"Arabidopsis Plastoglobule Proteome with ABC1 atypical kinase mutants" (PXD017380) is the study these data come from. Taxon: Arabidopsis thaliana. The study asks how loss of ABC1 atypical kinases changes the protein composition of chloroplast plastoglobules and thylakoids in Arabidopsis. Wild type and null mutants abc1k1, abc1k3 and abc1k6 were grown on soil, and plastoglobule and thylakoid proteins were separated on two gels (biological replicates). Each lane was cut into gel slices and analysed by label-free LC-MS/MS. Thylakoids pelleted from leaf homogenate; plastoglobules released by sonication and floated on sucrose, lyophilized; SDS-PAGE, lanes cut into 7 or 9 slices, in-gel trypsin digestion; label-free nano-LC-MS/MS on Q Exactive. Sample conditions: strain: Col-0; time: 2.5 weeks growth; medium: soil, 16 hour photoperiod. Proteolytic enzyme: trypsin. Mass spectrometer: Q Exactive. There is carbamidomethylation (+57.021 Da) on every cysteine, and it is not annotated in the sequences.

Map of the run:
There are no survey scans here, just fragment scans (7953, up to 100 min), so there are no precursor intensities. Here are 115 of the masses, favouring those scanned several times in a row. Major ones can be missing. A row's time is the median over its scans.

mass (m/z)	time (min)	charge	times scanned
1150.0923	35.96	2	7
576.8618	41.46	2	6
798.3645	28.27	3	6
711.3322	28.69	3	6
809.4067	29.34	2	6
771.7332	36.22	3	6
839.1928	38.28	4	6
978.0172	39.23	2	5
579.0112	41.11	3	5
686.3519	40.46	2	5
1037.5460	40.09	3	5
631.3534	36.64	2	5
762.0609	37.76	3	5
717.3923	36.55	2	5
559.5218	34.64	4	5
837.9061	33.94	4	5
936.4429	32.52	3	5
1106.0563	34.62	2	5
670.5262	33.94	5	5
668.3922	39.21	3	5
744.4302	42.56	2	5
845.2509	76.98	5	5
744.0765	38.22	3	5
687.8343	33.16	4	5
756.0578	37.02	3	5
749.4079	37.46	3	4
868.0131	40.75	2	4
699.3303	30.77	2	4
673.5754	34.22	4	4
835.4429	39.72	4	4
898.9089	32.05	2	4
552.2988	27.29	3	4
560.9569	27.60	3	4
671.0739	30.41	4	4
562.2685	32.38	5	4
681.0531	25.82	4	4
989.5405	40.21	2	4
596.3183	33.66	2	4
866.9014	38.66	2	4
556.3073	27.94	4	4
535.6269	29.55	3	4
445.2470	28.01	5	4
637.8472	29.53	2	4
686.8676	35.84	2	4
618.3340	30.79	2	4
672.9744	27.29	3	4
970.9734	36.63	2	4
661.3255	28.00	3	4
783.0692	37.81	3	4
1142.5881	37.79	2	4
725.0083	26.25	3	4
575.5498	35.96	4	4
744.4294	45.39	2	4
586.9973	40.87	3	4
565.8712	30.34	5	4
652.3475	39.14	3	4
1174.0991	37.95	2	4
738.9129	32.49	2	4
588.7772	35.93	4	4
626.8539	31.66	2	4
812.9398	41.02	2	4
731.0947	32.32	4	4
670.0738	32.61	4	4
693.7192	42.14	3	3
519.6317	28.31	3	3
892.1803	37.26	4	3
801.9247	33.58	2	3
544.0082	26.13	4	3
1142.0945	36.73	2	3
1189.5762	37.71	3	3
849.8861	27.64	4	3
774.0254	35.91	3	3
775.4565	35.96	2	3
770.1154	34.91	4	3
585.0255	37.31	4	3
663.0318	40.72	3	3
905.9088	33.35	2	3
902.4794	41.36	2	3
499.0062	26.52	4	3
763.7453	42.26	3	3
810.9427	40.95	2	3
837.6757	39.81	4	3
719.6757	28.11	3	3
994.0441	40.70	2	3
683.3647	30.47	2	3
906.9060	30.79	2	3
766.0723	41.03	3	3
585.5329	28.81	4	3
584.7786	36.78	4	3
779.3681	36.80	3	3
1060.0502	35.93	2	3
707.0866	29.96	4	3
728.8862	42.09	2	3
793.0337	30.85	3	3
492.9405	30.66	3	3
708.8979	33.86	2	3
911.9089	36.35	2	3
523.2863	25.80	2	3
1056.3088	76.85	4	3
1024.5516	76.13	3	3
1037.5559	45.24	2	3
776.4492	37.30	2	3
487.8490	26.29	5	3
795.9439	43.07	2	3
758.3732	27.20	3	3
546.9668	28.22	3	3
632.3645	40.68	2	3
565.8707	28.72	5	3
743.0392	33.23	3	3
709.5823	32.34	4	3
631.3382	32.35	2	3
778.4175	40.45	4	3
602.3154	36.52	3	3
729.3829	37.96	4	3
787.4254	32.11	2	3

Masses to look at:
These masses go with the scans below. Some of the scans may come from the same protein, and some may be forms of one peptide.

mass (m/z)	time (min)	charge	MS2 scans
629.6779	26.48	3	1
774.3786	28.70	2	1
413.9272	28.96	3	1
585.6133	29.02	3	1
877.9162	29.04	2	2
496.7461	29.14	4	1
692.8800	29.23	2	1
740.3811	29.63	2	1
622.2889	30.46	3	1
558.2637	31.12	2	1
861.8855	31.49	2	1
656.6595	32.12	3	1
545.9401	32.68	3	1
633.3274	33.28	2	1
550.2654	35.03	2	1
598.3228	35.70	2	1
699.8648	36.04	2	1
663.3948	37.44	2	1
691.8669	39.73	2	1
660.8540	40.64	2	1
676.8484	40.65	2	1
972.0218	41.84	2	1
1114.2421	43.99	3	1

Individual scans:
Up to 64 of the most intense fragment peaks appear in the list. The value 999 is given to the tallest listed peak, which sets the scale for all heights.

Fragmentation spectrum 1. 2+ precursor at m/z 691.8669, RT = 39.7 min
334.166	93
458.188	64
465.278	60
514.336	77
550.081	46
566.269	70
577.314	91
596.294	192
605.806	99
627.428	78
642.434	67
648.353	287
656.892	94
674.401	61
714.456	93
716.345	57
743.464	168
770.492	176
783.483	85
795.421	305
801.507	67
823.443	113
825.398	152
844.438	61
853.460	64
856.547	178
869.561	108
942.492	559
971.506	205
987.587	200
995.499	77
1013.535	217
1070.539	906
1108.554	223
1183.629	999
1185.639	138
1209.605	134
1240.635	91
Possible sequences: {"AQLGAFFAGMTIR": 0.99}
Protein: Anthranilate phosphoribosyltransferase (At1g70570, F4I5H7)
Fragment annotation:
  1183.629 y11+
  1070.539 y10+
  942.492 y8+
  795.421 y7+
  648.353 y6+
  1013.535 y9+
  577.314 y5+

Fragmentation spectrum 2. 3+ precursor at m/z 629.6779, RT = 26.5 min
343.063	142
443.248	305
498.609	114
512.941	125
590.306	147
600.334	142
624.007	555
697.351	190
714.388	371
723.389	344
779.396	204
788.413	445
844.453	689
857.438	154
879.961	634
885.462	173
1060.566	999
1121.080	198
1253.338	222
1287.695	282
Possible sequences: {"KALESANLGGDKLNTIDK": 0.90}
Protein: 3-oxoacyl-[acyl-carrier-protein] synthase I, chloroplastic (KAS1, P52410)
Fragment annotation:
  1060.566 y10+
  844.453 y16++
  879.961 y17++
  624.007 precursor-NH3+++
  714.388 b7+
  723.389 y14++
  1287.695 y12+
  779.396 y15-NH3++
  697.351 b7-NH3+
  590.306 y5+
  600.334 b6+

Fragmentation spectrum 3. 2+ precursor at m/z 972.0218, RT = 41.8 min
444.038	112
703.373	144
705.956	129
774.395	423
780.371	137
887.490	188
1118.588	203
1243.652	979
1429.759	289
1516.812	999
Possible sequences: {"AEIISSVDQLIAEADIQK": 0.90}
Protein: Endoribonuclease YBEY, chloroplastic (YBEY, Q8L5Z4)
Fragment annotation:
  1516.812 y14+
  1243.652 y11+
  774.395 y7+
  1429.759 y13+
  887.490 y8+
  703.373 y6+

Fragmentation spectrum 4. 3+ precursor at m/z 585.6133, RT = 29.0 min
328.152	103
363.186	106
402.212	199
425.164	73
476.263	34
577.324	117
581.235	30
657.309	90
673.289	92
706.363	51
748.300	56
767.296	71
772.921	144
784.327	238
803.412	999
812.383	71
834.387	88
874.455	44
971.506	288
Possible sequences: {"FNYSSGQPAPETITDK": 0.90}
Protein: Phosphoglucomutase, chloroplastic (PGMP, Q9SCY0)
Fragment annotation:
  803.412 y7+
  971.506 y9+
  784.327 b7+
  402.212 y7++
  577.324 y5+
  363.186 y3+
  328.152 internal-PET
  657.309 y13-NH3++
  767.296 b7-NH3+
  706.363 y6+
  874.455 y8+
  581.235 b5-H2O+

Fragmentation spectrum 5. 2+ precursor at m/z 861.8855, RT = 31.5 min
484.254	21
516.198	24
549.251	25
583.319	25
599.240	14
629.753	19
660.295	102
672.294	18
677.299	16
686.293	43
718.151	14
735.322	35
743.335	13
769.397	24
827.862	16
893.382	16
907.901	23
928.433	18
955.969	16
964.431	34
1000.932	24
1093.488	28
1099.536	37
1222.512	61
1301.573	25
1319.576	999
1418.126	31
Possible sequences: {"ANAFPEETQWSEGEK": 0.90}
Protein: Anthranilate phosphoribosyltransferase (At1g70570, F4I5H7)
Fragment annotation:
  1319.576 y11+
  660.295 y11++
  1222.512 y10+
  735.322 y6+
  964.431 y8+
  1093.488 y9+
  549.251 y5+
  1301.573 y11-H2O+

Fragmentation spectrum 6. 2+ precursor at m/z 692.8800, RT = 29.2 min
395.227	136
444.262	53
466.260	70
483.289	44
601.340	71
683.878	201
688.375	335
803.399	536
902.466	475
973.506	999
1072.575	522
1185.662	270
Possible sequences: {"KNVTASSDVPAAPK": 0.90}
Protein: At5g24165 (At5g24165, Q8LDQ8)
Fragment annotation:
  803.399 b8+
  902.466 b9+
  688.375 b7+
  683.878 precursor-H2O++
  601.340 b6+
  483.289 y5+

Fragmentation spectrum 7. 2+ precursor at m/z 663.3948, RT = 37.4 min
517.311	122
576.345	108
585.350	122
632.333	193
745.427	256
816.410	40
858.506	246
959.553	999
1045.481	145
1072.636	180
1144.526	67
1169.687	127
Possible sequences: {"GVPITLLDTAGIR": 0.99}
Protein: hypothetical protein (AT9943_LOCUS5793, A0A7G2E5H3)
Fragment annotation:
  959.553 y9+
  745.427 y7+
  858.506 y8+
  632.333 y6+
  1072.636 y10+
  1169.687 y11+
  585.350 y11++
  517.311 y5+
  576.345 y11-H2O++

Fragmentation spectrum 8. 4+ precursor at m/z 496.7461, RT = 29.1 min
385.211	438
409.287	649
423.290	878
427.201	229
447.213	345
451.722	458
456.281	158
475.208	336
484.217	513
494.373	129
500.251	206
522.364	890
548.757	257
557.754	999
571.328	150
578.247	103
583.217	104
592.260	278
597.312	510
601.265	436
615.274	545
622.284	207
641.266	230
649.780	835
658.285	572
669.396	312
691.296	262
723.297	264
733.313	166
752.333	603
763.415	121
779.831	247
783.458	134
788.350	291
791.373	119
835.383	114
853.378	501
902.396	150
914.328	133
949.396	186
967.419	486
Possible sequences: {"VPLVLM[Oxidation]NSFNTHDDTHK": 0.99}
Protein: UTP--glucose-1-phosphate uridylyltransferase 2 (UGP2, Q9M9P3)
Fragment annotation:
  557.754 y9++
  522.364 b5+
  649.780 y11-NH3++
  409.287 b4+
  752.333 y6+
  658.285 y11++
  615.274 y5+
  484.217 y8++
  853.378 y7+
  967.419 y8+
  601.265 y10++
  475.208 y8-H2O++
  669.396 b6+
  788.350 y13++
  592.260 y10-H2O++
  723.297 y12-NH3++
  779.831 y13-NH3++
  427.201 y7++
  500.251 y4+
  949.396 y8-H2O+
  783.458 b7+
  494.373 a5+
  791.373 b14-H2O++
  835.383 y7-H2O+

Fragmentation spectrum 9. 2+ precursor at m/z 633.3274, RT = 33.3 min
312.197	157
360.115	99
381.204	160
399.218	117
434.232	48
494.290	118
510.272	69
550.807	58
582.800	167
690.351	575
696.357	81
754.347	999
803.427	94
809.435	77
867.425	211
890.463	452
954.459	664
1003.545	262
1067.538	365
Possible sequences: {"TPLSLPM[Oxidation]DTFK": 0.99}
Protein: Aminoaldehyde dehydrogenase ALDH10A9, peroxisomal (ALDH10A9, Q9STS1)
Fragment annotation:
  754.347 y6+
  954.459 y8+
  890.463 y8-CH4SO+
  1067.538 y9+
  1003.545 y9-CH4SO+
  867.425 y7+
  582.800 y10++
  312.197 b3+
  494.290 b5-H2O+
  399.218 b4+
  803.427 y7-CH4SO+

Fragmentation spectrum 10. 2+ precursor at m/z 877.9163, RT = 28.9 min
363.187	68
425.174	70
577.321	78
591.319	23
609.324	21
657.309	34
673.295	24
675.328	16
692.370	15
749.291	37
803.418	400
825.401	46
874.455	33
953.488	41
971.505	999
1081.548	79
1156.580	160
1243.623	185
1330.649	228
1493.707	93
Same neutral mass as scan 4, at another charge and at about the same time. Recurring here: that scan's y3+, y5+, y7+, y8+ and y9+.
Possible sequences: {"FNYSSGQPAPETITDK": 0.99}
Protein: Phosphoglucomutase, chloroplastic (PGMP, Q9SCY0)
Fragment annotation:
  971.505 y9+
  803.418 y7+
  1330.649 y13+
  1243.623 y12+
  1156.580 y11+
  1493.707 b14+
  1081.548 y10-H2O+
  577.321 y5+
  363.187 y3+
  953.488 y9-H2O+
  657.309 y13-NH3++
  874.455 y8+
  609.324 internal-PAPETI

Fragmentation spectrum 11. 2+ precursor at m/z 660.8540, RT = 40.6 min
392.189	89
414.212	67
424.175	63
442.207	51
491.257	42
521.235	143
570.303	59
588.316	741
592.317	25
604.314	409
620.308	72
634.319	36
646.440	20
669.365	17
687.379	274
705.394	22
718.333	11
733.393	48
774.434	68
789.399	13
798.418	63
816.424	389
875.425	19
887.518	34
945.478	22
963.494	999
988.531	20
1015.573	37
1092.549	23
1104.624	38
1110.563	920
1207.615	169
Possible sequences: {"LPFFEVPTGWK": 0.99}
Protein: Phosphoglucomutase, chloroplastic (PGMP, Q9SCY0)
Fragment annotation:
  963.494 y8+
  1110.563 y9+
  588.316 y5+
  604.314 y10++
  816.424 y7+
  687.379 y6+
  1207.615 y10+
  620.308 internal-PFFEV
  798.418 y7-H2O+
  570.303 y5-H2O+
  442.207 internal-PTGW
  733.393 b6+
  491.257 y4+
  634.319 b5+
  1092.549 y9-H2O+
  945.478 y8-H2O+
  705.394 a6+
  669.365 y6-H2O+

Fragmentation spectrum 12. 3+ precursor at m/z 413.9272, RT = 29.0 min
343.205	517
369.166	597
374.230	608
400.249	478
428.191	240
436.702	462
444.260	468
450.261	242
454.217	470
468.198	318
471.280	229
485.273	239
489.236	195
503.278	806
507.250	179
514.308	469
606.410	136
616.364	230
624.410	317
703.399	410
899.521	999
Possible sequences: {"LVKPVSLELGGK": 0.90}
Protein: Aminoaldehyde dehydrogenase ALDH10A9, peroxisomal (ALDH10A9, Q9STS1)
Fragment annotation:
  899.521 y9+
  503.278 y5+
  514.308 y10++
  703.399 y7+
  624.410 b6+
  450.261 y9++
  485.273 y5-H2O+
  616.364 y6+

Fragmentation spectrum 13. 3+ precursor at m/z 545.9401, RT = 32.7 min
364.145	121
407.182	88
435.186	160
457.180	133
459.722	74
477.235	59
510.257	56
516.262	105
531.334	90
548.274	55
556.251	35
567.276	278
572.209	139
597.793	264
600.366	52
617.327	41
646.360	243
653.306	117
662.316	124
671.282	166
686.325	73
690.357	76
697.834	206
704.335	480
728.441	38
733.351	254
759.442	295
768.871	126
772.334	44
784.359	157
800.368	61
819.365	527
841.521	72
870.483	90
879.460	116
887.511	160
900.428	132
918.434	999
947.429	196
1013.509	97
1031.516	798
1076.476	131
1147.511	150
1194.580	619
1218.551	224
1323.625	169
Possible sequences: {"VAAAEYIVDHGFDTK": 0.99}
Protein: Rubisco accumulation factor 1.1, chloroplastic (RAF1.1, Q9LKR8)
Fragment annotation:
  918.434 y8+
  1031.516 y9+
  1194.580 y10+
  819.365 y7+
  704.335 y6+
  567.276 y5+
  597.793 y10++
  733.351 y13++
  697.834 y12++
  1323.625 y11+
  435.186 internal-AAEY
  457.180 internal-DHGF
  900.428 y8-H2O+
  768.871 y14++
  662.316 y11++
  653.306 y11-H2O++
  516.262 y9++
  1013.509 y9-H2O+
  459.722 y8++
  686.325 y6-H2O+
  477.235 internal-AEYI
  510.257 y4+

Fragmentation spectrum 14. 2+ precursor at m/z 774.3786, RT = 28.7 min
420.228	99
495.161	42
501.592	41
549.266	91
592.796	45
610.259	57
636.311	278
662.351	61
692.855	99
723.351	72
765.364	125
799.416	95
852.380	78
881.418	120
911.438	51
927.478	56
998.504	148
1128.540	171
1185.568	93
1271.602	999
Possible sequences: {"YLSGEAQHIEWSK": 0.99}
Protein: UTP--glucose-1-phosphate uridylyltransferase 2 (UGP2, Q9M9P3) (or a close relative)
Fragment annotation:
  1271.602 y11+
  636.311 y11++
  1128.540 b10+
  998.504 y8+
  765.364 precursor-H2O++
  692.855 y12++
  420.228 y3+
  799.416 y6+
  549.266 y4+
  662.351 y5+
  927.478 y7+
  592.796 y10++

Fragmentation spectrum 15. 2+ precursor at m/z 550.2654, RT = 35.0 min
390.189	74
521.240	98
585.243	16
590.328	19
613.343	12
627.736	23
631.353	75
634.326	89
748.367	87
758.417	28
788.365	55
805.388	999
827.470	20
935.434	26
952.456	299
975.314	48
Possible sequences: {"FFGNLMDAGK": 0.99}
Protein: Phosphoglucomutase, chloroplastic (PGMP, Q9SCY0)
Fragment annotation:
  805.388 y8+
  952.456 y9+
  521.240 y5+
  634.326 y6+
  748.367 y7+
  788.365 y8-NH3+
  935.434 y9-NH3+

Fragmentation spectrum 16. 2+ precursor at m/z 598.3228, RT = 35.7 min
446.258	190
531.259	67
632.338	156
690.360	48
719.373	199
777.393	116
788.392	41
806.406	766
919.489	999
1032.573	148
Possible sequences: {"YLISSWGIEK": 0.99}
Protein: Assimilatory sulfite reductase (ferredoxin), chloroplastic (SIR, Q9LZ66)
Fragment annotation:
  919.489 y8+
  806.406 y7+
  719.373 y6+
  446.258 y4+
  632.338 y5+
  1032.573 y9+
  788.392 y7-H2O+

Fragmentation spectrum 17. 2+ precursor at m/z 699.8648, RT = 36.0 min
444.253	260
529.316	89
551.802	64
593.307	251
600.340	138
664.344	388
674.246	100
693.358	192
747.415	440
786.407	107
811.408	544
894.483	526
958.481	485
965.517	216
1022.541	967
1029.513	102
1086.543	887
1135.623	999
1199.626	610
Against scan 1, this peptide measures about 16.00 Da heavier. Moved by the same mass: that scan's y5+ to 593.307, y6+ to 664.344, y7+ to 811.408, y8+ to 958.481, y9+ to 1029.513.
Possible sequences: {"AQLGAFFAGM[Oxidation]TIR": 0.99}
Protein: Anthranilate phosphoribosyltransferase (At1g70570, F4I5H7)
Fragment annotation:
  1135.623 y11-CH4SO+
  1022.541 y10-CH4SO+
  1086.543 y10+
  1199.626 y11+
  811.408 y7+
  894.483 y8-CH4SO+
  958.481 y8+
  747.415 y7-CH4SO+
  664.344 y6+
  593.307 y5+
  965.517 y9-CH4SO+
  1029.513 y9+

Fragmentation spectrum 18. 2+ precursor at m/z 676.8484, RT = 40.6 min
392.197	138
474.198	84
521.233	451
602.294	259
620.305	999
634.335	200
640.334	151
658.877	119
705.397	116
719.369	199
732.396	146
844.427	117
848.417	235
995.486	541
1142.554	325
Relative to scan 11, the neutral mass is about 31.99 Da heavier. Moved by the same mass: scan 11's y5+ to 620.305, y6+ to 719.369, y7+ to 848.417, y8+ to 995.486, y9+ to 1142.554.
Possible sequences: {"LPFFEVPTGW[Dioxidation]K": 0.85}
Protein: Phosphoglucomutase, chloroplastic (PGMP, Q9SCY0)
Fragment annotation:
  620.305 y5+
  995.486 y8+
  1142.554 y9+
  602.294 y5-H2O+
  848.417 y7+
  719.369 y6+
  392.197 internal-PFF
  474.198 internal-PTGW[Dioxidation]

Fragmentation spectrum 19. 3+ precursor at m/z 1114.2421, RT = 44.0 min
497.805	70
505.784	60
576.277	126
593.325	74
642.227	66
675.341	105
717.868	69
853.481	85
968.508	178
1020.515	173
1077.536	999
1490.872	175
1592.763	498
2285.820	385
Possible sequences: {"ALPPDVLFIADPEGSLLGTGNSVGPTFVGNETR": 0.60}
Protein: Anthranilate phosphoribosyltransferase (At1g70570, F4I5H7), if the peptide is right
Fragment annotation:
  1077.536 y10+
  1592.763 y16+
  1020.515 y9+
  576.277 y5+
  675.341 y6+
  853.481 b8+
  593.325 b6+

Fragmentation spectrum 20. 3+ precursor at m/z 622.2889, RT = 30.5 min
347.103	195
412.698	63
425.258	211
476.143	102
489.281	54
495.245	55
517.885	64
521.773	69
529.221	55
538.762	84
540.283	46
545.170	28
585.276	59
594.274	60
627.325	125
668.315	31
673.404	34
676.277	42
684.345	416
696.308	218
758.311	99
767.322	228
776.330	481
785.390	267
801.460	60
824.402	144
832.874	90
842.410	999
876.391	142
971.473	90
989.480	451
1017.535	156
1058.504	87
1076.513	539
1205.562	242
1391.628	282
Possible sequences: {"LSICGEESFGTGSDHIR": 0.99}
Protein: Phosphoglucomutase, chloroplastic (PGMP, Q9SCY0)
Fragment annotation:
  842.410 y8+
  1076.513 y10+
  776.330 y14++
  989.480 y9+
  684.345 y6+
  1391.628 y13+
  785.390 y7+
  1205.562 y11+
  767.322 y14-H2O++
  696.308 y13++
  425.258 y3+
  347.103 internal-CGE
  824.402 y8-H2O+
  876.391 b8+
  627.325 y5+
  476.143 internal-CGEE
  832.874 y15++
  971.473 y9-H2O+
  1058.504 y10-H2O+
  538.762 y10++
  412.698 y8-H2O++
  594.274 y11-H2O++
  495.245 y9++
  540.283 y4+

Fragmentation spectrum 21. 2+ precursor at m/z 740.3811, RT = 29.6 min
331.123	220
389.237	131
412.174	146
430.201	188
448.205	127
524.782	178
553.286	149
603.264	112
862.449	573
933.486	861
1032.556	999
Possible sequences: {"SSSSVVAGTDSIEIK": 0.90}
Protein: Phosphoglucomutase, chloroplastic (PGMP, Q9SCY0)
Fragment annotation:
  1032.556 y10+
  933.486 y9+
  862.449 y8+
  331.123 b4-H2O+
  389.237 y3+
  448.205 b5+

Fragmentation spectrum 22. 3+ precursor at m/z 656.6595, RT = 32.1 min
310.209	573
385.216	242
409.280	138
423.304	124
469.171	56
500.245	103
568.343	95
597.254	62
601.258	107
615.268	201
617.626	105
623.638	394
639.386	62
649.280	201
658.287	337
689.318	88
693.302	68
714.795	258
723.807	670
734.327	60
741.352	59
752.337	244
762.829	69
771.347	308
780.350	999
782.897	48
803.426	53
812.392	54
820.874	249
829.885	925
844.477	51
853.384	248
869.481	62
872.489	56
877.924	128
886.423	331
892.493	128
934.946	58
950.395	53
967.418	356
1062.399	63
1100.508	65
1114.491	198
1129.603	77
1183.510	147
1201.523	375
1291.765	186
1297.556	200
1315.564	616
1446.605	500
Against scan 8, this peptide measures about 16.00 Da lighter. Recurring here: scan 8's b4+, y4+, y5+, y6+, y7+, y8+, y10++ and y11++. Shifted by that mass, divided by the ion's charge: scan 8's y13++ to 780.350.
Possible sequences: {"VPLVLMNSFNTHDDTHK": 0.99}
Protein: UTP--glucose-1-phosphate uridylyltransferase 2 (UGP2, Q9M9P3)
Fragment annotation:
  780.350 y13++
  829.885 y14++
  723.807 y12++
  1315.564 y11+
  310.209 b3+
  1446.605 y12+
  623.638 y16+++
  1201.523 y10+
  967.418 y8+
  658.287 y11++
  886.423 y15++
  771.347 y13-H2O++
  714.795 y12-H2O++
  820.874 y14-H2O++
  853.384 y7+
  752.337 y6+
  385.216 y3+
  649.280 y11-H2O++
  615.268 y5+
  1297.556 y11-H2O+
  1114.491 y9+
  1183.510 y10-H2O+
  409.280 b4+
  877.924 y15-NH3++
  601.258 y10++
  500.245 y4+
  597.254 y5-H2O+
  734.327 y6-H2O+
  934.946 y16++
  469.171 internal-THDD
  950.395 y8-NH3+

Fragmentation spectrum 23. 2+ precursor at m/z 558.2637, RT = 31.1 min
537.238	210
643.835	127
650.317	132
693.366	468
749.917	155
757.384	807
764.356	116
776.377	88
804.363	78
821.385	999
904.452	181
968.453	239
Compared with scan 15, this peptide measures about 16.00 Da heavier. Moved by the same mass: scan 15's y5+ to 537.238, y6+ to 650.317, y7+ to 764.356, y8+ to 821.385, y9+ to 968.453.
Possible sequences: {"FFGNLM[Oxidation]DAGK": 0.99}
Protein: Phosphoglucomutase, chloroplastic (PGMP, Q9SCY0)
Fragment annotation:
  821.385 y8+
  757.384 y8-CH4SO+
  968.453 y9+
  537.238 y5+
  904.452 y9-CH4SO+
  650.317 y6+
  764.356 y7+
  804.363 y8-NH3+

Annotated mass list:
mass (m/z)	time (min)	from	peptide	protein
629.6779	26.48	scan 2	KALESANLGGDKLNTIDK	KAS1
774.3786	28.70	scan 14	YLSGEAQHIEWSK	UGP2 (or a close relative)
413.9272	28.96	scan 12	LVKPVSLELGGK	ALDH10A9
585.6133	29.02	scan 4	FNYSSGQPAPETITDK	PGMP
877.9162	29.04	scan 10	FNYSSGQPAPETITDK	PGMP
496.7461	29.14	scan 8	VPLVLM[Oxidation]NSFNTHDDTHK	UGP2
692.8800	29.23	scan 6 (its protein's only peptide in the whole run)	KNVTASSDVPAAPK	At5g24165 (Q8LDQ8) (rests on one peptide)
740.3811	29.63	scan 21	SSSSVVAGTDSIEIK	PGMP
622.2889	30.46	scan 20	LSICGEESFGTGSDHIR	PGMP
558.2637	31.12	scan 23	FFGNLM[Oxidation]DAGK	PGMP
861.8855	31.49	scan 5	ANAFPEETQWSEGEK	Anthranilate phosphoribosyltransferase (F4I5H7)
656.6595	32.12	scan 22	VPLVLMNSFNTHDDTHK	UGP2
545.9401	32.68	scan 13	VAAAEYIVDHGFDTK	RAF1.1
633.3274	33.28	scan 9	TPLSLPM[Oxidation]DTFK	ALDH10A9
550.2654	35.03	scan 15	FFGNLMDAGK	PGMP
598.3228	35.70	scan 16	YLISSWGIEK	SIR
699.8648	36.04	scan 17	AQLGAFFAGM[Oxidation]TIR	Anthranilate phosphoribosyltransferase (F4I5H7)
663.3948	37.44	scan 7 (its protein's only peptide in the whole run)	GVPITLLDTAGIR	hypothetical protein (A0A7G2E5H3) (rests on one peptide)
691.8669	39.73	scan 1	AQLGAFFAGMTIR	Anthranilate phosphoribosyltransferase (F4I5H7)
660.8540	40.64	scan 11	LPFFEVPTGWK	PGMP
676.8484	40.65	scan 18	LPFFEVPTGW[Dioxidation]K	PGMP
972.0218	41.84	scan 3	AEIISSVDQLIAEADIQK	YBEY
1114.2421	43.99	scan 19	ALPPDVLFIADPEGSLLGTGNSVGPTFVGNETR (uncertain)	Anthranilate phosphoribosyltransferase (F4I5H7), if the peptide is right

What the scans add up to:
- Scans 1, 5 and 17: 2 peptides of Anthranilate phosphoribosyltransferase (At1g70570, F4I5H7). These scans cover residues 143-170 of its 632 residues. Scan 19 may belong here too.
- Scans 4, 10, 11, 15, 18, 20, 21 and 23: 5 peptides of Phosphoglucomutase, chloroplastic (PGMP, Q9SCY0). These scans cover residues 56-70, 195-210 and 407-444 of its 623 residues.
- Scans 8, 14 and 22: 2 peptides of UTP--glucose-1-phosphate uridylyltransferase 2 (UGP2, Q9M9P3). These scans cover residues 36-48 and 129-145 of its 469 residues. 1 of the peptides could also come from a close relative.
- Scans 9 and 12: 2 peptides of Aminoaldehyde dehydrogenase ALDH10A9, peroxisomal (ALDH10A9, Q9STS1). These scans cover residues 134-144 and 253-264 of its 503 residues.